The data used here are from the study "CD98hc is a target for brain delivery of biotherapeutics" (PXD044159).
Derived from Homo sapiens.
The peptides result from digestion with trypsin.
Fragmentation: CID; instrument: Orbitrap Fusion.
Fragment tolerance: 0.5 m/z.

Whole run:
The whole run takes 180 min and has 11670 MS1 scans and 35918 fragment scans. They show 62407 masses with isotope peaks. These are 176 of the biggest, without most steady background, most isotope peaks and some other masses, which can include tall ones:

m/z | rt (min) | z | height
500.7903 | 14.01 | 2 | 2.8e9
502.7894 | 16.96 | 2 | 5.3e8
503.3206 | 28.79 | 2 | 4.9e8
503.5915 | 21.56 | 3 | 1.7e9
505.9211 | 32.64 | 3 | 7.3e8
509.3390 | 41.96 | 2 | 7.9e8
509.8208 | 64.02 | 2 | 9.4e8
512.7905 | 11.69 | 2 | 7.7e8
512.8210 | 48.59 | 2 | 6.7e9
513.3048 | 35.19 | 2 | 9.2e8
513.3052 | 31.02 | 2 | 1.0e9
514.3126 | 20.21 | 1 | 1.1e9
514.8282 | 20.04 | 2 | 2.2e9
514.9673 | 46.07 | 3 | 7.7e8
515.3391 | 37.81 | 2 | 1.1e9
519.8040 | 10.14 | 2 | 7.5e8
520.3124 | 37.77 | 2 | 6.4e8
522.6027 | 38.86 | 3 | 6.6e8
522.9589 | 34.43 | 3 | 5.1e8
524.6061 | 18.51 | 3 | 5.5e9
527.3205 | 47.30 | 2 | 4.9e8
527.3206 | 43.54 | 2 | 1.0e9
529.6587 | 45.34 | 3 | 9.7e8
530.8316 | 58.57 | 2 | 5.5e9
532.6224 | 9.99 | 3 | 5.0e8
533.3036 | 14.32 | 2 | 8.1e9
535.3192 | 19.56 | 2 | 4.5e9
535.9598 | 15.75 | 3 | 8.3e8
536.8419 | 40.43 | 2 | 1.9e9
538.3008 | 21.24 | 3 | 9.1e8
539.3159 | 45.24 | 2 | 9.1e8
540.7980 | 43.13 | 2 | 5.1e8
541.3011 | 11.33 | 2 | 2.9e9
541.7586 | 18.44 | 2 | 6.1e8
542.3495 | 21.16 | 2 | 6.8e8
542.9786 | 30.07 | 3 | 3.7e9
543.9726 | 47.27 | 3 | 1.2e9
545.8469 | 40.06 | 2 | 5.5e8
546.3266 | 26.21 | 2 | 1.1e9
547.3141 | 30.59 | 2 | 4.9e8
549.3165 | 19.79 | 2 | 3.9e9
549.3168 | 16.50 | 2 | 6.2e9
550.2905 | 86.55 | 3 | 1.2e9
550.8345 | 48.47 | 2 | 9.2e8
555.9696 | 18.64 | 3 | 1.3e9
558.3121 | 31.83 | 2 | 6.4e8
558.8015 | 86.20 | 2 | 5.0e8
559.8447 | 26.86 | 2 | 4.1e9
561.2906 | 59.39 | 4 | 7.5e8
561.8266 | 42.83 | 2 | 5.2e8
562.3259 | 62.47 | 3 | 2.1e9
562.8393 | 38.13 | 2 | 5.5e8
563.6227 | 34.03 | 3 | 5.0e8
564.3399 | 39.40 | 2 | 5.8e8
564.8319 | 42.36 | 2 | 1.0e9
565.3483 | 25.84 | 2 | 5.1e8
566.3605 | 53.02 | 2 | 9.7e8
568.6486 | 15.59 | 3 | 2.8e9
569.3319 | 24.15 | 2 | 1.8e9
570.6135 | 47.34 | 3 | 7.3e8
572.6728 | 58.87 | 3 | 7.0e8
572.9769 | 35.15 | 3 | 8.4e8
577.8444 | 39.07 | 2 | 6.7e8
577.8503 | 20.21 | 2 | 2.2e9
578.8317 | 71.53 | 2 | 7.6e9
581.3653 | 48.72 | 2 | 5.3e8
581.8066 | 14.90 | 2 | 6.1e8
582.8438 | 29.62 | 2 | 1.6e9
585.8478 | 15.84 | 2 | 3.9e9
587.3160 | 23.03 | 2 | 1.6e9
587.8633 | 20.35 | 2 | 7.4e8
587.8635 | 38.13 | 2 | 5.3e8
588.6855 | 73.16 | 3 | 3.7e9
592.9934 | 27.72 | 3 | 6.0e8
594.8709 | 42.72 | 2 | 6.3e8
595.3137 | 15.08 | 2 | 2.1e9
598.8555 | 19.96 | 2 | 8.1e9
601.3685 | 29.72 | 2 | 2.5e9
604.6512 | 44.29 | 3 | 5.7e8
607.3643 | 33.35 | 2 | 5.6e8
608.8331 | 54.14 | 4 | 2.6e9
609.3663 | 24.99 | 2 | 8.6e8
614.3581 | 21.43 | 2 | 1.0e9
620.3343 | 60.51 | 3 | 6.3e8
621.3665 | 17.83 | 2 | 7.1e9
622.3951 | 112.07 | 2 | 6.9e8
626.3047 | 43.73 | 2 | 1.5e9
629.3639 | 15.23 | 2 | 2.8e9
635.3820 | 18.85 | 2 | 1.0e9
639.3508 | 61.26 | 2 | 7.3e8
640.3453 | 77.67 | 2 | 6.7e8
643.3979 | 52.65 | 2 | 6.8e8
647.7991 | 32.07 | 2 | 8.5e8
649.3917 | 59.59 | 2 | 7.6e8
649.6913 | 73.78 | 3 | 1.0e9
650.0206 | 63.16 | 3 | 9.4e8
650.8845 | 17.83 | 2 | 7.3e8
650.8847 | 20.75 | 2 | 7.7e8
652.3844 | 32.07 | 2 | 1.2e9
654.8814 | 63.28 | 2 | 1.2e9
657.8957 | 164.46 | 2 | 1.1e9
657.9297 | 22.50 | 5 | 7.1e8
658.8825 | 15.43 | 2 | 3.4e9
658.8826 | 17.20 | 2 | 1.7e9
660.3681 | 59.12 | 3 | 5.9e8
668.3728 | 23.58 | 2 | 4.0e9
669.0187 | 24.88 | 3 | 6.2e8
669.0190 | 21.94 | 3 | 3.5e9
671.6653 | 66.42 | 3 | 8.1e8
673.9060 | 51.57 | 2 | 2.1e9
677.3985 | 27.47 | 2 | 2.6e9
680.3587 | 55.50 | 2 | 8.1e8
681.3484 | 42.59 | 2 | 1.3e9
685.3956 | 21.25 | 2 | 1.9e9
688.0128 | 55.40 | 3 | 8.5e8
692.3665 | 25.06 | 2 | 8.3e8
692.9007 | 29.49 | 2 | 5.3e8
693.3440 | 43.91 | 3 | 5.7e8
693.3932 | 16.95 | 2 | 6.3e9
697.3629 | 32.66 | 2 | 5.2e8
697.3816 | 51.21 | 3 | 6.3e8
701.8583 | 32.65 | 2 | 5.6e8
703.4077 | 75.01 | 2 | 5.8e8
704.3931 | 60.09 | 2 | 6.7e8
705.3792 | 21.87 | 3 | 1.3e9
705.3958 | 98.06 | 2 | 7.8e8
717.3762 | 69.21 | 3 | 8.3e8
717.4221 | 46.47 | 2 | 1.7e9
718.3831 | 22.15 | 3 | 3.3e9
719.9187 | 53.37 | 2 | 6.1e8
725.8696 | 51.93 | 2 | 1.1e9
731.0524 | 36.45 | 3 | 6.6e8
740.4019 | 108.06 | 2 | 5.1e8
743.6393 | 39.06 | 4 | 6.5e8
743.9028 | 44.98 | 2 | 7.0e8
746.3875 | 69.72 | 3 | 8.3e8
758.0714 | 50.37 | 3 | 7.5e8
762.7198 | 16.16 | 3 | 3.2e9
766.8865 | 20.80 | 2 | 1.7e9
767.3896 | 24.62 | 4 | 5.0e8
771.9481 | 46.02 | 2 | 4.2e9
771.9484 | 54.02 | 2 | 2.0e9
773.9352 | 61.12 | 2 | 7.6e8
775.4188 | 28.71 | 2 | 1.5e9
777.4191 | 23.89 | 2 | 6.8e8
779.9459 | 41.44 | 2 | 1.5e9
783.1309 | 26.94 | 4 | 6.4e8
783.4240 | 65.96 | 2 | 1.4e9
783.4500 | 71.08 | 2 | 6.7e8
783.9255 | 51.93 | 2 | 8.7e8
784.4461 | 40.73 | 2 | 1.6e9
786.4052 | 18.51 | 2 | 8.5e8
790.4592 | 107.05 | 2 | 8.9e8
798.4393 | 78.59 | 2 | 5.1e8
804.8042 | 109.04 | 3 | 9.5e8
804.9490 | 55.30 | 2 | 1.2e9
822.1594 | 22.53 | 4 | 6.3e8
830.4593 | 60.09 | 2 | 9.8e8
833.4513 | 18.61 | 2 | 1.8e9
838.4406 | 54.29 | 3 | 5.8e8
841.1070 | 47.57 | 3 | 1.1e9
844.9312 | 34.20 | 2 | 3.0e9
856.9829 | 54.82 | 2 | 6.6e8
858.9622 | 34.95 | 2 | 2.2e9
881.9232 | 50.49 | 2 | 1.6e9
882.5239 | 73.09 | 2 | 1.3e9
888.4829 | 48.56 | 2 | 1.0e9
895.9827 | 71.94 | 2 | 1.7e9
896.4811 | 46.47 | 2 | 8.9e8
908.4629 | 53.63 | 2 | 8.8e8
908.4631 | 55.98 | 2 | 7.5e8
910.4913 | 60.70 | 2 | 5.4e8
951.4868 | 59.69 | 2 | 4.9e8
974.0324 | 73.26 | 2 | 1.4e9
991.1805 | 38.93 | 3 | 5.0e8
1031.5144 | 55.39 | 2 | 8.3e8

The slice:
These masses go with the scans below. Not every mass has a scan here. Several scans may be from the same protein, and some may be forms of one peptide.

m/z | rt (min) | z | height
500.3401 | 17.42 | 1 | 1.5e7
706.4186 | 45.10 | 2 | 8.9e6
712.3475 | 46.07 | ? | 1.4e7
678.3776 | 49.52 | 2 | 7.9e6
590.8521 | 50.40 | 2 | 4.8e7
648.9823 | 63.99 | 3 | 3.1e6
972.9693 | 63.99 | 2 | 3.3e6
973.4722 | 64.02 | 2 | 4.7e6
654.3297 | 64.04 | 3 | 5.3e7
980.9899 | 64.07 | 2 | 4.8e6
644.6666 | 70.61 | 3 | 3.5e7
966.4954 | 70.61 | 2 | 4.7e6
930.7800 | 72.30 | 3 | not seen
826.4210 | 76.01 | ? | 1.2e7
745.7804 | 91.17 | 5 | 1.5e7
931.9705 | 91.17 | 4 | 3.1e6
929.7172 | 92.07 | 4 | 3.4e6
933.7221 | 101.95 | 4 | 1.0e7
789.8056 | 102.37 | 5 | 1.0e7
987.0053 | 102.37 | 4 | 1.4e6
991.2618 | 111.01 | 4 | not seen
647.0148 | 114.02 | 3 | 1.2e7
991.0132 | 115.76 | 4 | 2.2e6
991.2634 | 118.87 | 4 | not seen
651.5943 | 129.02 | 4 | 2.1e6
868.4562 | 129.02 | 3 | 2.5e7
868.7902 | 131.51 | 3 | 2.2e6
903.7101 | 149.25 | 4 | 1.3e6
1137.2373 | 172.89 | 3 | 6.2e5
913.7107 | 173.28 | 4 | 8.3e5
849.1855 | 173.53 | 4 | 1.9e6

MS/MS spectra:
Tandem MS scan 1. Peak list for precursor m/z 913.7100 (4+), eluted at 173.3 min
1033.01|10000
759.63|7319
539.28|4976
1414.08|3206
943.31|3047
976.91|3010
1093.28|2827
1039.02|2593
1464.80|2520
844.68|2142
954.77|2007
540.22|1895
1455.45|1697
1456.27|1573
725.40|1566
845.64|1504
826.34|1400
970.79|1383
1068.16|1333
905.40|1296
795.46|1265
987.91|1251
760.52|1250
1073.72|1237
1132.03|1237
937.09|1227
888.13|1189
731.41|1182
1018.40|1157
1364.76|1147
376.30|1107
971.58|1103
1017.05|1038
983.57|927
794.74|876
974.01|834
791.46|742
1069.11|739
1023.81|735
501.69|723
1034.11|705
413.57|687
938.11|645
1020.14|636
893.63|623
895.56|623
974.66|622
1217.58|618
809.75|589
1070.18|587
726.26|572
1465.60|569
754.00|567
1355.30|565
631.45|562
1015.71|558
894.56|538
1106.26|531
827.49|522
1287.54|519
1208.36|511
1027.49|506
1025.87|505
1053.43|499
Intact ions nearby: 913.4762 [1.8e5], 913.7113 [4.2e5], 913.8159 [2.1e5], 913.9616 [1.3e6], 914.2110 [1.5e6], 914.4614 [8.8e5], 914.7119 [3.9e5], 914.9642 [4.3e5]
Call: IESSSSTVAEGQTLDLSC[Carbamidomethyl]VVAGQAHAQVTWYK[TMT6plex] (0.99)
From: Basement membrane-specific heparan sulfate proteoglycan core protein (HSPG2, P98160)
Peak assignments: y1 at 376.30, y2 at 539.28, y3 at 725.40, y4 at 826.34, y6 at 1053.43, y8²⁺ at 631.45, y11²⁺ at 759.63, y18²⁺ at 1132.03, y22³⁺ at 888.13, y24³⁺ at 954.77, b8 at 791.46, b16²⁺ at 809.75, b21²⁺ at 1068.16, b28²⁺ at 1414.08, b27-H2O²⁺ at 1355.30, b29-H2O²⁺ at 1455.45, y13²⁺ or b17-H2O²⁺ at 844.68, b19-H2O²⁺ or y15²⁺ at 974.01, y2 13C at 540.22, y3 13C at 726.26, y4 13C at 827.49

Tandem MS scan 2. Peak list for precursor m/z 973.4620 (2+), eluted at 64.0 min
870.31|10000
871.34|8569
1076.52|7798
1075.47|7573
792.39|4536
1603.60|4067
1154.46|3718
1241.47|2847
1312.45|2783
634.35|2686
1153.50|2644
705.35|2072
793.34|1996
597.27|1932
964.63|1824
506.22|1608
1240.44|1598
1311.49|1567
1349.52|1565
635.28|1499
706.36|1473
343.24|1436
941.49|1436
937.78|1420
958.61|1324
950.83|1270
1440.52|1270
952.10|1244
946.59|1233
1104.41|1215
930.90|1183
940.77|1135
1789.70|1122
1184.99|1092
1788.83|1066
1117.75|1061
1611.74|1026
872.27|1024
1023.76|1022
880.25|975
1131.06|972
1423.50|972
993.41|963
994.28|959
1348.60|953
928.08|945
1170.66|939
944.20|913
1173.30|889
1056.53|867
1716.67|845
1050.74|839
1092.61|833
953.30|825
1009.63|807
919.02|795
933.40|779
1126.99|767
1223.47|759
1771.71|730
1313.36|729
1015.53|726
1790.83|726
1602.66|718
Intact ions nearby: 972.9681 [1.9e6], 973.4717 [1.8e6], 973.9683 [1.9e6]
Call: [TMT6plex]-LYQ[Deamidated]ASPADSGEYVC[Carbamidomethyl]R (0.80); else none of these (0.20)
From: Basement membrane-specific heparan sulfate proteoglycan core protein (HSPG2, P98160), if the peptide is right
Peak assignments: y4 at 597.27, y7 at 870.31, y10 at 1153.50, y11 at 1240.44, y12 at 1311.49, y13 at 1440.52, y14 at 1603.60, b1 at 343.24, b2 at 506.22, b3 at 635.28, b4 at 706.36, b5 at 793.34, b8 at 1076.52, b11 at 1349.52, b13 at 1611.74, b14 at 1771.71, y11-NH3 at 1223.47, y13-NH3 at 1423.50, a7 at 933.40, parent-H2O²⁺ at 964.63

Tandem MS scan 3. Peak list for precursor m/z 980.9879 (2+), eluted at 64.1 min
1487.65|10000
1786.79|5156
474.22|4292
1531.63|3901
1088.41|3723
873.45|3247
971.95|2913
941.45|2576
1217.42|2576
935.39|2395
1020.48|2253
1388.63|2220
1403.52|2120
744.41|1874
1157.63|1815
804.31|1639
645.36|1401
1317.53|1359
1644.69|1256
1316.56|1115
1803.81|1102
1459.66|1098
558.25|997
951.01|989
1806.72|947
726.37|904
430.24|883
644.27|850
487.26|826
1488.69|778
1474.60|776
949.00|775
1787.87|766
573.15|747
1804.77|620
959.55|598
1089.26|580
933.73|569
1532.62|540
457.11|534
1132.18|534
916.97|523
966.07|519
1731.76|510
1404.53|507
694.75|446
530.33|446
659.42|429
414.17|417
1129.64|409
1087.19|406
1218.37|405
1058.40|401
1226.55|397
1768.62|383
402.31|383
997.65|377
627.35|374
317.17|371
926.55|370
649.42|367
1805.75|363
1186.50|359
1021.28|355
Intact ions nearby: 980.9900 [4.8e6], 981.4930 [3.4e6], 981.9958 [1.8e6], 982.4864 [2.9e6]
Call: [TMT6plex]-SIGASVEFHC[Carbamidomethyl]AVPSDR (0.99)
From: Basement membrane-specific heparan sulfate proteoglycan core protein (HSPG2, P98160)
Peak assignments: y4 at 474.22, y5 at 573.15, y6 at 644.27, y7 at 804.31, y8 at 941.45, y9 at 1088.41, y10 at 1217.42, y11 at 1316.56, y12 at 1403.52, y13 at 1474.60, y14 at 1531.63, y15 at 1644.69, b1 at 317.17, b2 at 430.24, b3 at 487.26, b4 at 558.25, b5 at 645.36, b6 at 744.41, b7 at 873.45, b8 at 1020.48, b9 at 1157.63, b10 at 1317.53, b11 at 1388.63, b11²⁺ at 694.75, b12 at 1487.65, b15 at 1786.79, y4-NH3 at 457.11, b6-H2O at 726.37, a2 at 402.31, a4 at 530.33, a9 at 1129.64, a12 at 1459.66, parent-H2O²⁺ at 971.95, b8 13C at 1021.28, y9 13C at 1089.26, y10 13C at 1218.37, y12 13C at 1404.53, b12 13C at 1488.69, y14 13C at 1532.62, b15 13C at 1787.87

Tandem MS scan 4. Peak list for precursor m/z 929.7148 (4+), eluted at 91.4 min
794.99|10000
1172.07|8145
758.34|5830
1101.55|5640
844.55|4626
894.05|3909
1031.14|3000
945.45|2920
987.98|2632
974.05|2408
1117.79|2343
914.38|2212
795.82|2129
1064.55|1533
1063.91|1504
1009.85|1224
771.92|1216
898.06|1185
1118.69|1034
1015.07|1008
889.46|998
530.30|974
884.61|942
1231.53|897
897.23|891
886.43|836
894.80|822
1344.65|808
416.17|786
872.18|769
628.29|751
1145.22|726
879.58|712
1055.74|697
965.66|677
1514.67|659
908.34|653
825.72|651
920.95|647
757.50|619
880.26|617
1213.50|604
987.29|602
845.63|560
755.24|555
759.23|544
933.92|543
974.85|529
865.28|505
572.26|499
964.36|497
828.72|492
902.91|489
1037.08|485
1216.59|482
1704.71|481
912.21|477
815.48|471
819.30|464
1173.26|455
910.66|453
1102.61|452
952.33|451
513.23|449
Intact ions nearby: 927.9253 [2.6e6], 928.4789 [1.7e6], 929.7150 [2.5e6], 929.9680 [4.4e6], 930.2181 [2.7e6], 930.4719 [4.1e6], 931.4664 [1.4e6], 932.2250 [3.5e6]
Call: IESSSSHVAEGETLDLNC[Carbamidomethyl]VVPGQAHAQVTWHK[TMT6plex] (0.90)
From: Basement membrane-specific heparan sulfate proteoglycan core protein (HSPG2, P98160)
Peak assignments: y2 at 513.23, y12²⁺ at 794.99, y13²⁺ at 844.55, y14²⁺ at 894.05, y15²⁺ at 974.05, y16²⁺ at 1031.14, y18²⁺ at 1145.22, b12 at 1213.50, b15²⁺ at 771.92, b16²⁺ at 828.72, b18²⁺ at 965.66, b19²⁺ at 1015.07, b20²⁺ at 1064.55, a15 at 1514.67, b26³⁺ or y22³⁺ at 897.23

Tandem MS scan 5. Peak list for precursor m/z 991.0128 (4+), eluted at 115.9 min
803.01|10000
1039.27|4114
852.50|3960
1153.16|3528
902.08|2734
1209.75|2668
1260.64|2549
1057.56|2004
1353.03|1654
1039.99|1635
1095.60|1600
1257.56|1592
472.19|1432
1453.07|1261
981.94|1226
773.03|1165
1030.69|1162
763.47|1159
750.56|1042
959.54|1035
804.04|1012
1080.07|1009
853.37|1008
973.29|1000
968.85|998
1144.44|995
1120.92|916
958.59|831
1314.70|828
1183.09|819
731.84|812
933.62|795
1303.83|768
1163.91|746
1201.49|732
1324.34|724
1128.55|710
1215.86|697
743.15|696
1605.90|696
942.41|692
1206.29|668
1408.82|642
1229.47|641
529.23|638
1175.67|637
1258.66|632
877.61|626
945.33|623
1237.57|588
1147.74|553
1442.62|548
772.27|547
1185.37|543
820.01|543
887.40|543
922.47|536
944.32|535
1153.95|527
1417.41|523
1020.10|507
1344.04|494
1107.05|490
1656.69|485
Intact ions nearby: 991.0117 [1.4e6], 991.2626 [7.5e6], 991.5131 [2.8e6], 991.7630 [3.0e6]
Call: [TMT6plex]-IEPSSSQVAEGQTLDLNC[Carbamidomethyl]VVPGQSHAQVTWHK[TMT6plex] (0.99)
From: Basement membrane-specific heparan sulfate proteoglycan core protein (HSPG2, P98160)
Peak assignments: y12²⁺ at 803.01, y13²⁺ at 852.50, y15²⁺ at 981.94, y16²⁺ at 1039.27, y17²⁺ at 1095.60, y18²⁺ at 1153.16, y19²⁺ at 1209.75, y20²⁺ at 1260.64, y21²⁺ at 1324.34, y22²⁺ at 1353.03, y23²⁺ at 1417.41, y23³⁺ at 945.33, y24²⁺ at 1453.07, y24³⁺ at 968.85, b2 at 472.19, b5 at 743.15, b7 at 958.59, b8 at 1057.56, b9 at 1128.55, b10 at 1257.56, b11 at 1314.70, b12 at 1442.62, b14 at 1656.69, b18²⁺ at 1080.07, y14²⁺ or y22³⁺ at 902.08, b10 13C at 1258.66

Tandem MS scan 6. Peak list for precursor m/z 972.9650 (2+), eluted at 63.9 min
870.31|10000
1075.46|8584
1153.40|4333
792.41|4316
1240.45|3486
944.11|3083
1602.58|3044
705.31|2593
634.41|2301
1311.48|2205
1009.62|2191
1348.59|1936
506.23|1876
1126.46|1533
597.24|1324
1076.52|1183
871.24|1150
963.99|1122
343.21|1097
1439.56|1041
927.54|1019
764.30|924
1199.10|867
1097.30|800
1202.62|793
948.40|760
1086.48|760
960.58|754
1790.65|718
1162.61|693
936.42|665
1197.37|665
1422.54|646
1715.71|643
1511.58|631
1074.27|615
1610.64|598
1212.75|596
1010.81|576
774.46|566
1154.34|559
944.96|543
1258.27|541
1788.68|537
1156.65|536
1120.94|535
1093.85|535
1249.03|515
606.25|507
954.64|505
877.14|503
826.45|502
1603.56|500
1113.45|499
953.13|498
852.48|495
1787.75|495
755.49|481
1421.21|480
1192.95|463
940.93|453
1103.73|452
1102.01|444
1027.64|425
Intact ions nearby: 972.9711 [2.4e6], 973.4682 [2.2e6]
Call: [TMT6plex]-LYQASPADSGEYVC[Carbamidomethyl]R (0.90)
From: Basement membrane-specific heparan sulfate proteoglycan core protein (HSPG2, P98160)
Peak assignments: y4 at 597.24, y7 at 870.31, y10 at 1153.40, y11 at 1240.45, y12 at 1311.48, y13 at 1439.56, y14 at 1602.58, b1 at 343.21, b2 at 506.23, b3 at 634.41, b4 at 705.31, b5 at 792.41, b7 at 960.58, b8 at 1075.46, b9 at 1162.61, b11 at 1348.59, b12 at 1511.58, b13 at 1610.64, y13-NH3 at 1422.54, b5-H2O at 774.46, b10-NH3 at 1202.62, a3 at 606.25, a5 at 764.30, parent-H2O²⁺ at 963.99, y7 13C at 871.24, b8 13C at 1076.52, y10 13C at 1154.34, y14 13C at 1603.56

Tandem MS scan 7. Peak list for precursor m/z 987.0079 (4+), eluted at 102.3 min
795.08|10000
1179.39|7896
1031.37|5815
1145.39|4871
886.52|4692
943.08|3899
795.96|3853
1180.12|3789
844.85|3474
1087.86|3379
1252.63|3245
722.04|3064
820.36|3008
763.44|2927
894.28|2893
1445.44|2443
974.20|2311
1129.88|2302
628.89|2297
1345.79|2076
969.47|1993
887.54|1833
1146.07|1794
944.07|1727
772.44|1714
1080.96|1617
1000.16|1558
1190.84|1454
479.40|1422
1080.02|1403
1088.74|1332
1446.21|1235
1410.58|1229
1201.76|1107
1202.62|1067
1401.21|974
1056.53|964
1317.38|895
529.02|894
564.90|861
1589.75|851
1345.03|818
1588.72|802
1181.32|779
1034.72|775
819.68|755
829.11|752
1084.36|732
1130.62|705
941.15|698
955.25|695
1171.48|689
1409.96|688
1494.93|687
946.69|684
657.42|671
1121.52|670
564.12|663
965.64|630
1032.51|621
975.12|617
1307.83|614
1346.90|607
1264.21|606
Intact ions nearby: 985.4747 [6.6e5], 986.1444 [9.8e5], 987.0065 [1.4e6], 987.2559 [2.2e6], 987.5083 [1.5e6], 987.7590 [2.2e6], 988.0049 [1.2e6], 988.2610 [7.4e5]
Relative to scan 4, the neutral mass is about 229.17 Da heavier. Shared peaks include that scan's y12²⁺, y13²⁺, y14²⁺, y15²⁺, y16²⁺ and y18²⁺. Shifted by that mass, divided by the ion's charge: that scan's b15²⁺ to 886.52, b16²⁺ to 943.08, b18²⁺ to 1080.02, b20²⁺ to 1179.39.
Call: [TMT6plex]-IESSSSHVAEGETLDLNC[Carbamidomethyl]VVPGQAHAQVTWHK[TMT6plex] (0.99)
From: Basement membrane-specific heparan sulfate proteoglycan core protein (HSPG2, P98160)
Peak assignments: y12 at 1588.72, y12²⁺ at 795.08, y13²⁺ at 844.85, y14²⁺ at 894.28, y15²⁺ at 974.20, y16²⁺ at 1031.37, y17²⁺ at 1087.86, y18²⁺ at 1145.39, y20²⁺ at 1252.63, y22²⁺ at 1345.03, y23²⁺ at 1409.96, y24²⁺ at 1445.44, y25²⁺ at 1494.93, b6 at 820.36, b7²⁺ at 479.40, b8 at 1056.53, b8²⁺ at 529.02, b10²⁺ at 628.89, b11²⁺ at 657.42, b12²⁺ at 722.04, b13²⁺ at 772.44, b15²⁺ at 886.52, b16²⁺ at 943.08, b17²⁺ at 1000.16, b18²⁺ at 1080.02, b20²⁺ at 1179.39, b31³⁺ at 1190.84, y21-H2O²⁺ at 1307.83, b19²⁺ or y29³⁺ at 1129.88, y19²⁺ or y31³⁺ at 1201.76, y12 13C at 1589.75

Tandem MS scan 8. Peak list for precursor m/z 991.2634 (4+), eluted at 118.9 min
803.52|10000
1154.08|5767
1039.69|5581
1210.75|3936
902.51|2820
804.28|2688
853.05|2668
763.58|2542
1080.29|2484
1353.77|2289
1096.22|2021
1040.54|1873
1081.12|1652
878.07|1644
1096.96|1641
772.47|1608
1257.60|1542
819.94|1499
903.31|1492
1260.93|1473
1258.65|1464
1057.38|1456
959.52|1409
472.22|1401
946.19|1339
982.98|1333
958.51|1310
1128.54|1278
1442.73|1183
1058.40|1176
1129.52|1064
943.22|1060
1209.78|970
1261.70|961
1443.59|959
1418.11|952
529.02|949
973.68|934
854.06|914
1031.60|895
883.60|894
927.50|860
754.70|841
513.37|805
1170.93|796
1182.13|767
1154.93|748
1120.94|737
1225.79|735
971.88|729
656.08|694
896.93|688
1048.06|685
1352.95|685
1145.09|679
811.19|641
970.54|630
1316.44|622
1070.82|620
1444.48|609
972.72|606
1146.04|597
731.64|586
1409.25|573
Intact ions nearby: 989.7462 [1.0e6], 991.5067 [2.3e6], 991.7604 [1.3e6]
Call: [TMT6plex]-IEPSSSQVAEGQTLDLNC[Carbamidomethyl]VVPGQ[Deamidated]SHAQVTWHK[TMT6plex] (0.45); else [TMT6plex]-IEPSSSQVAEGQTLDLNC[Carbamidomethyl]VVPGQSHAQ[Deamidated]VTWHK[TMT6plex] (0.45)
Localization is not certain.
From: Basement membrane-specific heparan sulfate proteoglycan core protein (HSPG2, P98160)
Peak assignments for the first candidate: y2 at 513.37, y12²⁺ at 803.52, y13²⁺ at 853.05, y16²⁺ at 1039.69, y17²⁺ at 1096.22, y18²⁺ at 1154.08, y20²⁺ at 1260.93, y21³⁺ at 883.60, y23²⁺ at 1418.11, b2 at 472.22, b7 at 958.51, b8 at 1057.38, b9 at 1128.54, b10 at 1257.60, b12 at 1442.73, b16²⁺ at 943.22, b18²⁺ at 1080.29, y14²⁺ or y22³⁺ at 902.51, b8 13C at 1058.40, b10 13C at 1258.65, b12 13C at 1443.59

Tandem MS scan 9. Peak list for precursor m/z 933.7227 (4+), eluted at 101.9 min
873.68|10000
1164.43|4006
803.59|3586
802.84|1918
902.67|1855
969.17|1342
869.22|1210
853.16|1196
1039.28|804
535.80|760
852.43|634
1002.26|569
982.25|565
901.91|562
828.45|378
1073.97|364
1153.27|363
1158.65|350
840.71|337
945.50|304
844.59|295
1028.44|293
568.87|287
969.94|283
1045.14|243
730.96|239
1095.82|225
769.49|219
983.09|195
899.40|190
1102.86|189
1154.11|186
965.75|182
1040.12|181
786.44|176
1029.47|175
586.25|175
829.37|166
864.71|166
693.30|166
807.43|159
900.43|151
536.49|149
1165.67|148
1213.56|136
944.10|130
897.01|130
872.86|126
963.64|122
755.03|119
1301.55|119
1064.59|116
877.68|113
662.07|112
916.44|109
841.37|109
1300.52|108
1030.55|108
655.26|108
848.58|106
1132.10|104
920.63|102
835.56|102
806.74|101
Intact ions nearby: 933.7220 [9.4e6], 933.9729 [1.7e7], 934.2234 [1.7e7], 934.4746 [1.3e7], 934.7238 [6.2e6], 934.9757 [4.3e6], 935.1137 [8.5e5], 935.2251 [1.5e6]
Compared with scan 5, the neutral mass is about 229.16 Da lighter. Recurring here: scan 5's y12²⁺, y13²⁺, y15²⁺, y16²⁺, y17²⁺, y18²⁺ and y24³⁺. Shifted by that mass: scan 5's b10 to 1028.44.
Call: IEPSSSQVAEGQTLDLNC[Carbamidomethyl]VVPGQSHAQVTWHK[TMT6plex] (0.99)
From: Basement membrane-specific heparan sulfate proteoglycan core protein (HSPG2, P98160)
Peak assignments: y12²⁺ at 802.84, y13²⁺ at 852.43, y15²⁺ at 982.25, y16²⁺ at 1039.28, y17²⁺ at 1095.82, y17³⁺ at 730.96, y18²⁺ at 1153.27, y20³⁺ at 840.71, y24³⁺ at 969.17, b10 at 1028.44, b10 13C at 1029.47

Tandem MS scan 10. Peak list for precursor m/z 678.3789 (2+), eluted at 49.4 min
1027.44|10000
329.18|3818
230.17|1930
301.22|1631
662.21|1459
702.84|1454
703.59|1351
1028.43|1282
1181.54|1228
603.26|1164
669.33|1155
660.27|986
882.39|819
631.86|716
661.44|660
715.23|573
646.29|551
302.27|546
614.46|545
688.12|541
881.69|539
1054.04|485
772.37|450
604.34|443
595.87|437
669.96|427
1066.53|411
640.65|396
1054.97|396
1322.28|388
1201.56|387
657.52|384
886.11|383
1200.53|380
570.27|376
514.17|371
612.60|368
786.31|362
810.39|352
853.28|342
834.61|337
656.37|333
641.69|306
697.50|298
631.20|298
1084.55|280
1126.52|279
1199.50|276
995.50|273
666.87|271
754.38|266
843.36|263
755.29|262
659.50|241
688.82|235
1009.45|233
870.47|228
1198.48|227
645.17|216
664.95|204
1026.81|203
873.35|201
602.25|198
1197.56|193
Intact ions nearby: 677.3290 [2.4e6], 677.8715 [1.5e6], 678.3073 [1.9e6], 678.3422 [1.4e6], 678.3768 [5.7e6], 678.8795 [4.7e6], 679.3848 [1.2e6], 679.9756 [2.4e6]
Call: [TMT6plex]-VPGSPTNLAN[Deamidated]R (0.99)
From: Basement membrane-specific heparan sulfate proteoglycan core protein (HSPG2, P98160)
Peak assignments: y7 at 786.31, y8 at 873.35, y10 at 1027.44, y10²⁺ at 514.17, b1 at 329.18, b7 at 882.39, b8 at 995.50, b9 at 1066.53, b10 at 1181.54, y10-H2O at 1009.45, a1 at 301.22, parent-H2O²⁺ at 669.33, y10 13C at 1028.43

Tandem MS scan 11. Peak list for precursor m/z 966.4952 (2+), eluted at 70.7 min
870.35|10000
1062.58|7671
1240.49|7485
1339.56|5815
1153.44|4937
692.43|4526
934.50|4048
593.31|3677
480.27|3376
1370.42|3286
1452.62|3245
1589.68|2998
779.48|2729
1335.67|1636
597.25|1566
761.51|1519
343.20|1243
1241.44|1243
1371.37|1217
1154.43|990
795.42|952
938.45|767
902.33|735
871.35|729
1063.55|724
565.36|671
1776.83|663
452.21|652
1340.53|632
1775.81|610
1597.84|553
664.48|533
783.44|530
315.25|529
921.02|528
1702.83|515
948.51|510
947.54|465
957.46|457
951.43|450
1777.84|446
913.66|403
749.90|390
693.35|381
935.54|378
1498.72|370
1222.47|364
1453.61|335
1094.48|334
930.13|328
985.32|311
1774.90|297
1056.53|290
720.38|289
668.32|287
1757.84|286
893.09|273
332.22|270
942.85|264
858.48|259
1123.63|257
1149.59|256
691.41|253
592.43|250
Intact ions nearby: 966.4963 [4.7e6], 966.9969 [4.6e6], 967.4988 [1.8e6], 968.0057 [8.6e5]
Call: [TMT6plex]-LHLVSPADSGEYVC[Carbamidomethyl]R (0.99)
From: Basement membrane-specific heparan sulfate proteoglycan core protein (HSPG2, P98160)
Peak assignments: y4 at 597.25, y6 at 783.44, y7 at 870.35, y8 at 985.32, y9 at 1056.53, y10 at 1153.44, y11 at 1240.49, y12 at 1339.56, y13 at 1452.62, y14 at 1589.68, y14²⁺ at 795.42, b1 at 343.20, b2 at 480.27, b3 at 593.31, b4 at 692.43, b5 at 779.48, b7 at 947.54, b8 at 1062.58, b9 at 1149.59, b11 at 1335.67, b11²⁺ at 668.32, b12 at 1498.72, b12²⁺ at 749.90, b13 at 1597.84, b14 at 1757.84, y11-H2O at 1222.47, b5-H2O at 761.51, b6-H2O at 858.48, a1 at 315.25, a2 at 452.21, a3 at 565.36, a4 at 664.48, parent-H2O²⁺ at 957.46, b4 13C at 693.35, y7 13C at 871.35, b8 13C at 1063.55, y10 13C at 1154.43, y11 13C at 1241.44, y12 13C at 1340.53, y13 13C at 1453.61

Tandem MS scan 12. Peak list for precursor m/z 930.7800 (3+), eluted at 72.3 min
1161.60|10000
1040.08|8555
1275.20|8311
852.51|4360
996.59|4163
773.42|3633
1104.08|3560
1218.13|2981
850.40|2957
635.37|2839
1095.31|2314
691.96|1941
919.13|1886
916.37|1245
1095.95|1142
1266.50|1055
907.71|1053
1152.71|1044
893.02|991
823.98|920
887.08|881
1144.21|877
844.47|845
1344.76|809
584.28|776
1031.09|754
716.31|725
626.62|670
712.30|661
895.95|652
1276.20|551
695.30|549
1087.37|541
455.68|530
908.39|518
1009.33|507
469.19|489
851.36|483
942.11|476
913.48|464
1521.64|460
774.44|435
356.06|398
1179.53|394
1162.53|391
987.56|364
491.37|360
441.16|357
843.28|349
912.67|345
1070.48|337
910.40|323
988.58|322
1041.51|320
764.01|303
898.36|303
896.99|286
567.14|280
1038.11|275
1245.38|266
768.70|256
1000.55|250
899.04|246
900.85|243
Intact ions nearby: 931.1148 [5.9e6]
Call: IQNLDQSC[Carbamidomethyl]QGTYIC[Carbamidomethyl]QAHGPWGK[TMT6plex] (0.99)
From: Basement membrane-specific heparan sulfate proteoglycan core protein (HSPG2, P98160)
Peak assignments: y4 at 716.31, y5 at 773.42, y6 at 910.40, y7²⁺ at 491.37, y9²⁺ at 635.37, y10²⁺ at 691.96, y12²⁺ at 823.98, y13²⁺ at 852.51, y14²⁺ at 916.37, y15²⁺ at 996.59, y16²⁺ at 1040.08, y17²⁺ at 1104.08, y18²⁺ at 1161.60, y19²⁺ at 1218.13, y20²⁺ at 1275.20, y20³⁺ at 850.40, y21³⁺ at 893.02, b3 at 356.06, b4 at 469.19, b5 at 584.28, b6 at 712.30, b9 at 1087.37, b11 at 1245.38, b13 at 1521.64, b17²⁺ at 1009.33, b18²⁺ at 1038.11, b20²⁺ at 1179.53, y14-H2O²⁺ at 907.71, y18-H2O²⁺ at 1152.71, b6-NH3 at 695.30, b9-NH3 at 1070.48, y17-H2O²⁺ or y17-NH3²⁺ at 1095.31, y20-H2O²⁺ or y20-NH3²⁺ at 1266.50, y5 13C at 774.44

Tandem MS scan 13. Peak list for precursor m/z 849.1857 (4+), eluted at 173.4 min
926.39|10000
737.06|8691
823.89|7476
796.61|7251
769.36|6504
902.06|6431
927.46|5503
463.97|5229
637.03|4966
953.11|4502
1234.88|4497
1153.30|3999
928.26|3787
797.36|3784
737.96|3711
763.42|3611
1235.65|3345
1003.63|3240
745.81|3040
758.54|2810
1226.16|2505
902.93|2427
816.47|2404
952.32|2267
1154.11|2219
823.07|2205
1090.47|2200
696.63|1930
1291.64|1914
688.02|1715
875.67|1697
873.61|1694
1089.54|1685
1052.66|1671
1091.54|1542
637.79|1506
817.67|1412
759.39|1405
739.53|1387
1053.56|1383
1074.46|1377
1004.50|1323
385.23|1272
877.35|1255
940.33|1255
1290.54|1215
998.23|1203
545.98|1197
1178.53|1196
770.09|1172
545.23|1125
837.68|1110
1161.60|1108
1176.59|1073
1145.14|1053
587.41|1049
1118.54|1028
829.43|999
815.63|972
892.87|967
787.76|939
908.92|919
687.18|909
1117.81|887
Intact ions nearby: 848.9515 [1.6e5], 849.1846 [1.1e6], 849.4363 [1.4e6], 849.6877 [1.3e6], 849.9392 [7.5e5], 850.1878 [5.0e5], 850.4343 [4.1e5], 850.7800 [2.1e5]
Call: [TMT6plex]-ASNGMEASITVTVTGTQGAN[Deamidated]LAYPAGSTQPIR (0.40); else [TMT6plex]-ASNGMEASITVTVTGTQ[Deamidated]GANLAYPAGSTQPIR (0.30); else [TMT6plex]-ASNGMEASITVTVTGTQGANLAYPAGSTQ[Deamidated]PIR (0.05); else [TMT6plex]-ASN[Deamidated]GMEASITVTVTGTQGANLAYPAGSTQPIR (0.05); else none of these (0.20)
Localization is not certain.
From: Basement membrane-specific heparan sulfate proteoglycan core protein (HSPG2, P98160), if the peptide is right
Peak assignments for the first candidate: y3 at 385.23, y7 at 758.54, y8 at 829.43, y9 at 926.39, y9²⁺ at 463.97, y10 at 1089.54, y16²⁺ at 823.07, y17²⁺ at 873.61, y18²⁺ at 902.06, y21²⁺ at 1052.66, b9 at 1090.47, b11 at 1290.54, b16²⁺ at 875.67, b19²⁺ at 1003.63, b21²⁺ at 1117.81, b22²⁺ at 1153.30, b23²⁺ at 1234.88, y7 13C at 759.39, y9 13C at 927.46, b9 13C at 1091.54

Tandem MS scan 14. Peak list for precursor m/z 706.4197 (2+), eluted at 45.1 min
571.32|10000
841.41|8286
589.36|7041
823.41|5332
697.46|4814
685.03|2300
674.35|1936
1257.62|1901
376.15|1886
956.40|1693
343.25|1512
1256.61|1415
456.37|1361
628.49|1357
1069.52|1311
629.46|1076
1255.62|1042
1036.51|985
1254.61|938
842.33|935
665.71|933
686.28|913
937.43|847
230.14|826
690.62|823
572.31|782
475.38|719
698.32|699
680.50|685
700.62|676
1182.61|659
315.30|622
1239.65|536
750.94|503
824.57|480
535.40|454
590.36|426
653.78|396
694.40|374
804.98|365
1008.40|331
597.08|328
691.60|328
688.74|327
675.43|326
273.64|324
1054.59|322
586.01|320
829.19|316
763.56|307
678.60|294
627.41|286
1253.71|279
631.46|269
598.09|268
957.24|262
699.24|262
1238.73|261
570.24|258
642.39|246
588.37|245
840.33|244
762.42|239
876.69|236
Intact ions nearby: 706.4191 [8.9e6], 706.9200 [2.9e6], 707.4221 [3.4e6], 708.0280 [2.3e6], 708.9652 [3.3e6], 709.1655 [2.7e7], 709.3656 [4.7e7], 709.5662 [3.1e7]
Call: [TMT6plex]-LLDHDNVK[TMT6plex] (0.99)
From: Ganglioside-induced differentiation-associated protein 1 (GDAP1, Q8TB36)
Peak assignments: y1 at 376.15, y2 at 475.38, y3 at 589.36, y5 at 841.41, y6 at 956.40, y7 at 1069.52, y7²⁺ at 535.40, b1 at 343.25, b2 at 456.37, b3 at 571.32, b5 at 823.41, b6 at 937.43, b7 at 1036.51, a1 at 315.30, parent-H2O²⁺ at 697.46, y3 13C at 590.36, b5 13C at 824.57, y5 13C at 842.33, y6 13C at 957.24

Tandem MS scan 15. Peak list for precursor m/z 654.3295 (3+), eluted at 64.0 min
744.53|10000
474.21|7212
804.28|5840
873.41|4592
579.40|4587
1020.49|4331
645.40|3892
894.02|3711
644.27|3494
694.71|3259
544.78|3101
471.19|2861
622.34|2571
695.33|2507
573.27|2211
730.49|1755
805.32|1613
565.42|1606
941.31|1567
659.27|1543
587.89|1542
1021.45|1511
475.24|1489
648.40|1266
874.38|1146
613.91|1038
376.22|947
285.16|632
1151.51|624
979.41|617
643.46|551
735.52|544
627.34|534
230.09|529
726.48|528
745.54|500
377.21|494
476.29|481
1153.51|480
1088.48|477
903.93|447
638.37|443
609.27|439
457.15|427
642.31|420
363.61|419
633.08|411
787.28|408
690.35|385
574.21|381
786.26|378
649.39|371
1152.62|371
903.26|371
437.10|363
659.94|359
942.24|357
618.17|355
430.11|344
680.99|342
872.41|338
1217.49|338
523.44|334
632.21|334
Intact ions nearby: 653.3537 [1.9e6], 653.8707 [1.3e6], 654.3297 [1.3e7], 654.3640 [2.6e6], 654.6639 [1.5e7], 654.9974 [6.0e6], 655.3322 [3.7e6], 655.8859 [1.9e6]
Same neutral mass as scan 3, at another charge and at about the same time. Shared peaks include scan 3's b11²⁺, y4, y5, y6, y7, y8, y9 and y10.
Call: [TMT6plex]-SIGASVEFHC[Carbamidomethyl]AVPSDR (0.99)
From: Basement membrane-specific heparan sulfate proteoglycan core protein (HSPG2, P98160)
Peak assignments: y4 at 474.21, y5 at 573.27, y6 at 644.27, y7 at 804.28, y8 at 941.31, y8²⁺ at 471.19, y9 at 1088.48, y9²⁺ at 544.78, y10 at 1217.49, y10²⁺ at 609.27, b2 at 430.11, b5 at 645.40, b7 at 873.41, b8 at 1020.49, b9²⁺ at 579.40, b11²⁺ at 694.71, b15²⁺ at 894.02, y4-NH3 at 457.15, y7-H2O at 786.26, y7-NH3 at 787.28, b6-H2O at 726.48, b10²⁺ or y11²⁺ at 659.27, b12²⁺ or b6 at 744.53, parent-H2O³⁺ at 648.40, y4 13C at 475.24, y5 13C at 574.21, y7 13C at 805.32, b7 13C at 874.38, y8 13C at 942.24, b8 13C at 1021.45

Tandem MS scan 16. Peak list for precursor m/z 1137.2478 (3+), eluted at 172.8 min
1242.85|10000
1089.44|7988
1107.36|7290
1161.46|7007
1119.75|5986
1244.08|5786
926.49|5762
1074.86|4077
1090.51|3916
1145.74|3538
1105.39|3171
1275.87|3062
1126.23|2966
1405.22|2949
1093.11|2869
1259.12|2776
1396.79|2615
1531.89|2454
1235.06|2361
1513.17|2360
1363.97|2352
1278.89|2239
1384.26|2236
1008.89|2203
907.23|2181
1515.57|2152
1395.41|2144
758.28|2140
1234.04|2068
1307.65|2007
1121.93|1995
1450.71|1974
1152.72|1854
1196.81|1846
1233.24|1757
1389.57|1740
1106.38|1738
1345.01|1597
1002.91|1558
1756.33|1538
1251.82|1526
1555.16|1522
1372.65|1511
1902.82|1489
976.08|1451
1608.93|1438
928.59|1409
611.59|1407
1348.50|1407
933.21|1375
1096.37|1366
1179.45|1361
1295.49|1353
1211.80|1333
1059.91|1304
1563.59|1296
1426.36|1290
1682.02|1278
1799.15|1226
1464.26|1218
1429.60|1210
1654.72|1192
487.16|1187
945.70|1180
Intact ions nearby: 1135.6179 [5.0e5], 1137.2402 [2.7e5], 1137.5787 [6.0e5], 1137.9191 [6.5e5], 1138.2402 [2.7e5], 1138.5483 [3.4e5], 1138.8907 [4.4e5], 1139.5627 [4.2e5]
Call: [TMT6plex]-ASN[Deamidated]GM[Oxidation]EASITVTVTGTQGANLAYPAGSTQPIR (0.75); else none of these (0.25)
From: Basement membrane-specific heparan sulfate proteoglycan core protein (HSPG2, P98160), if the peptide is right
Peak assignments: y7 at 758.28, y9 at 926.49, y10 at 1089.44, y15 at 1515.57, y19 at 1902.82, y31²⁺ at 1555.16, b7 at 907.23, b9 at 1107.36, b11 at 1307.65, b22²⁺ at 1161.46, b23²⁺ at 1242.85, b29²⁺ at 1513.17, b19-H2O²⁺ at 1002.91, b20-H2O²⁺ at 1059.91, b27-H2O²⁺ at 1389.57, y10 13C at 1090.51

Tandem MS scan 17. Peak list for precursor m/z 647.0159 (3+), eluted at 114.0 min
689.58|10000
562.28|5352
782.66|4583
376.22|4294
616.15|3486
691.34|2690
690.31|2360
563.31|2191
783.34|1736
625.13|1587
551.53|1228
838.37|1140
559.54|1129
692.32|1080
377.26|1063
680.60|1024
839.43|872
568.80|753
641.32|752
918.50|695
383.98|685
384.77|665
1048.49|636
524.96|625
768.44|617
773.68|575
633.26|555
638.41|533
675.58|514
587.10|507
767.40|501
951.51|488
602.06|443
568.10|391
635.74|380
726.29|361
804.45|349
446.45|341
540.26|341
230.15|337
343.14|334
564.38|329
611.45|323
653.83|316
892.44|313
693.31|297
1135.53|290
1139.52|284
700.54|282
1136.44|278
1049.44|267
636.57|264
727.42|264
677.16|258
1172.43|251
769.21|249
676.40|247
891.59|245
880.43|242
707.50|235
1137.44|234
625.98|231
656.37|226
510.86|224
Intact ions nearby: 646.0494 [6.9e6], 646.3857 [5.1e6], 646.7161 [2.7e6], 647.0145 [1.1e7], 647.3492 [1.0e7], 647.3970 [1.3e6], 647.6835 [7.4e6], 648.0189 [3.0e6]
Call: C[Carbamidomethyl]LIHDGAAPISLEWK[TMT6plex] (0.99)
From: Basement membrane-specific heparan sulfate proteoglycan core protein (HSPG2, P98160)
Peak assignments: y1 at 376.22, y2 at 562.28, y3 at 691.34, y4 at 804.45, y5 at 891.59, y7²⁺ at 551.53, b7 at 767.40, b8 at 838.37, b10 at 1048.49, b11 at 1135.53, b12²⁺ at 625.13, b13²⁺ at 689.58, b14²⁺ at 782.66, b11-H2O²⁺ at 559.54, b13-H2O²⁺ at 680.60, y1 13C at 377.26, y2 13C at 563.31, y3 13C at 692.32, b10 13C at 1049.44

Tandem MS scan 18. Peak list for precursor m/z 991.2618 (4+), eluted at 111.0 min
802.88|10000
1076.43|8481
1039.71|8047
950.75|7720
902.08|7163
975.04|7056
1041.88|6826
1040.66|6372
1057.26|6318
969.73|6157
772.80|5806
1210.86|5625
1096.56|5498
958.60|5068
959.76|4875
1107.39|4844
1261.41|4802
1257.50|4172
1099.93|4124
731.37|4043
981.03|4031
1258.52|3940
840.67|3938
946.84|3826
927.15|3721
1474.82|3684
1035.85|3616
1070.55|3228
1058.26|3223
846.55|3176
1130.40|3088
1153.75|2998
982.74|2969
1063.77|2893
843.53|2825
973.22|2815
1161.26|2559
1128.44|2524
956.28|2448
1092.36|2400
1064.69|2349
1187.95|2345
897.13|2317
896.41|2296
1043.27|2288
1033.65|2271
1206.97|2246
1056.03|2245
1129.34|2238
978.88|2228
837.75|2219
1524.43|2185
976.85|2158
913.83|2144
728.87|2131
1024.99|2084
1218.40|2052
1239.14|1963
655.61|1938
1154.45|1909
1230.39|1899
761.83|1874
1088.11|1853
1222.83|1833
Call: [TMT6plex]-IEPSSSQVAEGQTLDLNC[Carbamidomethyl]VVPGQSHAQVTWHK[TMT6plex] as its M+1 isotope (0.15); else [TMT6plex]-IEPSSSQVAEGQTLDLN[Deamidated]C[Carbamidomethyl]VVPGQSHAQVTWHK[TMT6plex] (0.15); else none of these (0.70)
A deamidated peptide is hard to tell from a heavier isotope of the unmodified one.
From: Basement membrane-specific heparan sulfate proteoglycan core protein (HSPG2, P98160), if the peptide is right
Peak assignments for the first candidate: y20³⁺ at 840.67, y31³⁺ at 1206.97, b8 at 1057.26, b9 at 1128.44, b10 at 1257.50, y14²⁺ or y22³⁺ at 902.08, b8 13C at 1058.26, b9 13C at 1129.34, b10 13C at 1258.52

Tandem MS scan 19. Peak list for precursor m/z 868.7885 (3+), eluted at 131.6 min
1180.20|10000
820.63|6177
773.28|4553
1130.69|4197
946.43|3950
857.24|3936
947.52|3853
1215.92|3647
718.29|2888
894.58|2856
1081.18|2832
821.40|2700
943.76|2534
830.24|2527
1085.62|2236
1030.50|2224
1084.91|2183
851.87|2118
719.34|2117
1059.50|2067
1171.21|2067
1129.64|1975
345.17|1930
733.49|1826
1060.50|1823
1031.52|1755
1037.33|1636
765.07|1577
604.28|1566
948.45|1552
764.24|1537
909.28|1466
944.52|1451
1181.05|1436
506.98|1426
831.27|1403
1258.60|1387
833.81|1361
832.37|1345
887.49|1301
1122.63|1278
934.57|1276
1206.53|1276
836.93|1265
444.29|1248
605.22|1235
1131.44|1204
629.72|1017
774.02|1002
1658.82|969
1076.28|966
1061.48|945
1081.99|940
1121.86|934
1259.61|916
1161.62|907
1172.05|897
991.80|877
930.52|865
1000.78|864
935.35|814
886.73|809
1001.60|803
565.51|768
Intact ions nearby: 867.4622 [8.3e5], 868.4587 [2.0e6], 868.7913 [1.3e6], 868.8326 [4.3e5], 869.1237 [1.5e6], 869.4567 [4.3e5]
Call: [TMT6plex]-IESSSPTVVEGQTLDLN[Deamidated]C[Carbamidomethyl]VVAR (0.95)
From: Basement membrane-specific heparan sulfate proteoglycan core protein (HSPG2, P98160)
Peak assignments: y3 at 345.17, y4 at 444.29, y5 at 604.28, y6 at 719.34, y7 at 832.37, y9 at 1060.50, y10 at 1161.62, b5 at 733.49, b8 at 1030.50, b9 at 1129.64, b9²⁺ at 565.51, b10 at 1258.60, b13²⁺ at 773.28, b16²⁺ at 943.76, b18²⁺ at 1081.18, b19²⁺ at 1130.69, b20²⁺ at 1180.20, b21²⁺ at 1215.92, y21-H2O²⁺ at 1122.63, b14-H2O²⁺ at 820.63, b16-H2O²⁺ at 934.57, b20-H2O²⁺ at 1171.21, b8 13C at 1031.52, y9 13C at 1061.48, b10 13C at 1259.61

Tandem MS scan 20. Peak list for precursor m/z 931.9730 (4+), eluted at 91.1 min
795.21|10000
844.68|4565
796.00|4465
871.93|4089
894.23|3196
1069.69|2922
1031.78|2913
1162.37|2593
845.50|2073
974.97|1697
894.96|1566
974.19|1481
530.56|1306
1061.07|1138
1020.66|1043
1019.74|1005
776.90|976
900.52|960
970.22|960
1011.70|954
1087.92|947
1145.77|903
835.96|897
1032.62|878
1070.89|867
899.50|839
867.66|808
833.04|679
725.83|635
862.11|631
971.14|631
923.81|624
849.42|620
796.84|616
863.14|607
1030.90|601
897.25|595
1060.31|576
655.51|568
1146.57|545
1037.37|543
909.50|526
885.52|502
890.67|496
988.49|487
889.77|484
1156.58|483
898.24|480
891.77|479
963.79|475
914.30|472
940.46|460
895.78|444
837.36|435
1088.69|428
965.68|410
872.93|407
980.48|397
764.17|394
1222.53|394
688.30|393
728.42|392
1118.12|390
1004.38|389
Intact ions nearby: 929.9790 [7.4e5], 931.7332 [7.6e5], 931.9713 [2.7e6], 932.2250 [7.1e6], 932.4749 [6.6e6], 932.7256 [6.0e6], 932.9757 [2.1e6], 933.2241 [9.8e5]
Call: IEPSSSHVAEGQTLDLNC[Carbamidomethyl]VVPGQAHAQVTWHK[TMT6plex] (0.90)
From: Basement membrane-specific heparan sulfate proteoglycan core protein (HSPG2, P98160)
Peak assignments: y5 at 899.50, y12²⁺ at 795.21, y13²⁺ at 844.68, y14²⁺ at 894.23, y15²⁺ at 974.19, y17²⁺ at 1087.92, b8 at 837.36, b10 at 1037.37, b12 at 1222.53, b16²⁺ at 833.04, b18²⁺ at 970.22, b19²⁺ at 1019.74

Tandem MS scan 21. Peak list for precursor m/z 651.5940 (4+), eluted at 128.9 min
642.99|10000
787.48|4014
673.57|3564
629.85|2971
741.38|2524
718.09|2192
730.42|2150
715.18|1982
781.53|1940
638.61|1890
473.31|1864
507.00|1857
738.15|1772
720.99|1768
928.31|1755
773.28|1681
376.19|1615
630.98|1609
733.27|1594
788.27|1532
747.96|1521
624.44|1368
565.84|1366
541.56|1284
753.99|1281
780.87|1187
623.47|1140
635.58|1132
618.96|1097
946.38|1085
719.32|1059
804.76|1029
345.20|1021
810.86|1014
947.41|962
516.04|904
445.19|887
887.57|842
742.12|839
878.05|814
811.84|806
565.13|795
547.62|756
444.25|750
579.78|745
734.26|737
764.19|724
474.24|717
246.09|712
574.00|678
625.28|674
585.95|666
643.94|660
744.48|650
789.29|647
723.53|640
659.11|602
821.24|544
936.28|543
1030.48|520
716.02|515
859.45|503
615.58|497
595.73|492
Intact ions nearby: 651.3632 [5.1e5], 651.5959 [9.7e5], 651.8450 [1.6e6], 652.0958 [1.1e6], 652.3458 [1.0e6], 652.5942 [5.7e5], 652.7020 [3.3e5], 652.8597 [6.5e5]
Relative to scan 19, this peptide measures about 1.00 Da lighter. Recurring here: scan 19's b5, b8, b13²⁺ and y3.
Call: [TMT6plex]-IESSSPTVVEGQTLDLNC[Carbamidomethyl]VVAR (0.90)
From: Basement membrane-specific heparan sulfate proteoglycan core protein (HSPG2, P98160)
Peak assignments: y2 at 246.09, y3 at 345.20, y8 at 946.38, y12²⁺ at 673.57, y13²⁺ at 738.15, y14²⁺ at 787.48, y17²⁺ at 936.28, b5 at 733.27, b8 at 1030.48, b13²⁺ at 773.28, b15-H2O²⁺ at 878.05, b5 13C at 734.26

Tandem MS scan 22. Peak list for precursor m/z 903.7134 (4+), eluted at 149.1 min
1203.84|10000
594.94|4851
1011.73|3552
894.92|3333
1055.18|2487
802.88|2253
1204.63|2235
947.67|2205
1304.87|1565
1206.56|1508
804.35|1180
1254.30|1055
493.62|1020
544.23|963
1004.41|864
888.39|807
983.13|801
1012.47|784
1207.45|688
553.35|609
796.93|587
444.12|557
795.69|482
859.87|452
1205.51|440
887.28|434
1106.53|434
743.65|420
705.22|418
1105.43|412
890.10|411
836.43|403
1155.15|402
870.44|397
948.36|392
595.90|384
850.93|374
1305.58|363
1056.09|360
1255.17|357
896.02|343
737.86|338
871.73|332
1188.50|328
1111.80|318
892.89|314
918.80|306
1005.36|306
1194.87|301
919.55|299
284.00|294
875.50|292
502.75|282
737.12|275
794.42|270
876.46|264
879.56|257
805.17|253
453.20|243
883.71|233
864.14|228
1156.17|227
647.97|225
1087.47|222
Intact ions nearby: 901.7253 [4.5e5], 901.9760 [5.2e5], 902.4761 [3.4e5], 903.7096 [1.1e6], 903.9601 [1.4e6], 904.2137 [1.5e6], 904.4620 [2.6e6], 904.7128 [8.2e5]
Call: [TMT6plex]-C[Carbamidomethyl]EEGVTVTTPSLSGAGSYLALPALTN[Deamidated]THHELR (0.70); else none of these (0.30)
From: Basement membrane-specific heparan sulfate proteoglycan core protein (HSPG2, P98160), if the peptide is right
Peak assignments: y17²⁺ at 947.67, y18²⁺ at 983.13, y19²⁺ at 1011.73, y20²⁺ at 1055.18, y21²⁺ at 1111.80, y22²⁺ at 1155.15, y23²⁺ at 1203.84, y23³⁺ at 802.88, y24²⁺ at 1254.30, y25²⁺ at 1304.87, b4 at 705.22, b5 at 804.35, b7 at 1004.41, b9 at 1206.56, b16²⁺ at 888.39, b8-H2O at 1087.47, b9-H2O at 1188.50, b5 13C at 805.17, b7 13C at 1005.36, b9 13C at 1207.45

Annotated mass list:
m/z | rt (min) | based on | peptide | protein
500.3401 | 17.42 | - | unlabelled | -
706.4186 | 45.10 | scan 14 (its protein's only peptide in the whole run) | [TMT6plex]-LLDHDNVK[TMT6plex] | GDAP1 (rests on one peptide)
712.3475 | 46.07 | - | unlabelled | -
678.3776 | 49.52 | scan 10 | [TMT6plex]-VPGSPTNLAN[Deamidated]R | HSPG2
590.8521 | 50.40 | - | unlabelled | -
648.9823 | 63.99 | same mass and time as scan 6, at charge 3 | [TMT6plex]-LYQASPADSGEYVC[Carbamidomethyl]R | HSPG2
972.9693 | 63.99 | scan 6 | [TMT6plex]-LYQASPADSGEYVC[Carbamidomethyl]R | HSPG2
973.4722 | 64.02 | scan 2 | [TMT6plex]-LYQ[Deamidated]ASPADSGEYVC[Carbamidomethyl]R (uncertain) | HSPG2, if the peptide is right
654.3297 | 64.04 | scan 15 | [TMT6plex]-SIGASVEFHC[Carbamidomethyl]AVPSDR | HSPG2
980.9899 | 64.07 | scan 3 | [TMT6plex]-SIGASVEFHC[Carbamidomethyl]AVPSDR | HSPG2
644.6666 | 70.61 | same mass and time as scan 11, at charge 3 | [TMT6plex]-LHLVSPADSGEYVC[Carbamidomethyl]R | HSPG2
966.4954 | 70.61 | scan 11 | [TMT6plex]-LHLVSPADSGEYVC[Carbamidomethyl]R | HSPG2
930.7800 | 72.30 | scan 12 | IQNLDQSC[Carbamidomethyl]QGTYIC[Carbamidomethyl]QAHGPWGK[TMT6plex] | HSPG2
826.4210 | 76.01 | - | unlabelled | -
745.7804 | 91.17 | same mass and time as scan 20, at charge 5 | IEPSSSHVAEGQTLDLNC[Carbamidomethyl]VVPGQAHAQVTWHK[TMT6plex] | HSPG2
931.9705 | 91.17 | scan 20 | IEPSSSHVAEGQTLDLNC[Carbamidomethyl]VVPGQAHAQVTWHK[TMT6plex] | HSPG2
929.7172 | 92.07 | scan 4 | IESSSSHVAEGETLDLNC[Carbamidomethyl]VVPGQAHAQVTWHK[TMT6plex] | HSPG2
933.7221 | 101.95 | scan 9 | IEPSSSQVAEGQTLDLNC[Carbamidomethyl]VVPGQSHAQVTWHK[TMT6plex] | HSPG2
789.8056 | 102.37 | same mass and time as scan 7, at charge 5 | [TMT6plex]-IESSSSHVAEGETLDLNC[Carbamidomethyl]VVPGQAHAQVTWHK[TMT6plex] | HSPG2
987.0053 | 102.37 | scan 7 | [TMT6plex]-IESSSSHVAEGETLDLNC[Carbamidomethyl]VVPGQAHAQVTWHK[TMT6plex] | HSPG2
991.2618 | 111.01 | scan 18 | [TMT6plex]-IEPSSSQVAEGQTLDLNC[Carbamidomethyl]VVPGQSHAQVTWHK[TMT6plex] as its M+1 isotope (only a guess) | HSPG2, if the peptide is right
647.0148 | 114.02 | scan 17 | C[Carbamidomethyl]LIHDGAAPISLEWK[TMT6plex] | HSPG2
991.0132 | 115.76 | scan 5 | [TMT6plex]-IEPSSSQVAEGQTLDLNC[Carbamidomethyl]VVPGQSHAQVTWHK[TMT6plex] | HSPG2
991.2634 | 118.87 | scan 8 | [TMT6plex]-IEPSSSQVAEGQTLDLNC[Carbamidomethyl]VVPGQ[Deamidated]SHAQVTWHK[TMT6plex] (site uncertain) | HSPG2
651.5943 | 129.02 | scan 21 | [TMT6plex]-IESSSPTVVEGQTLDLNC[Carbamidomethyl]VVAR | HSPG2
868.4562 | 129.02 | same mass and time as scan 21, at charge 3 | [TMT6plex]-IESSSPTVVEGQTLDLNC[Carbamidomethyl]VVAR | HSPG2
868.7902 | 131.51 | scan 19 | [TMT6plex]-IESSSPTVVEGQTLDLN[Deamidated]C[Carbamidomethyl]VVAR | HSPG2
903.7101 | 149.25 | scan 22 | [TMT6plex]-C[Carbamidomethyl]EEGVTVTTPSLSGAGSYLALPALTN[Deamidated]THHELR (uncertain) | HSPG2, if the peptide is right
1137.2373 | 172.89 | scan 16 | [TMT6plex]-ASN[Deamidated]GM[Oxidation]EASITVTVTGTQGANLAYPAGSTQPIR (uncertain) | HSPG2, if the peptide is right
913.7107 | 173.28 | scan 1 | IESSSSTVAEGQTLDLSC[Carbamidomethyl]VVAGQAHAQVTWYK[TMT6plex] | HSPG2
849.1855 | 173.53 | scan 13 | [TMT6plex]-ASNGMEASITVTVTGTQGAN[Deamidated]LAYPAGSTQPIR (only a guess) | HSPG2, if the peptide is right

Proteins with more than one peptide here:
- Scans 1, 3, 4, 5, 6, 7, 8, 9, 10, 11, 12, 15, 17, 19, 20 and 21: 11 peptides of Basement membrane-specific heparan sulfate proteoglycan core protein (HSPG2, P98160). These scans cover residues 2156-2187, 2249-2280, 2345-2376, 2394-2408, 2634-2655, 2731-2762, 2978-2992, 3043-3057, 3412-3427, 3453-3474 and 3709-3719 of its 4391 residues. Scans 2, 13, 16, 18 and 22 may belong here too.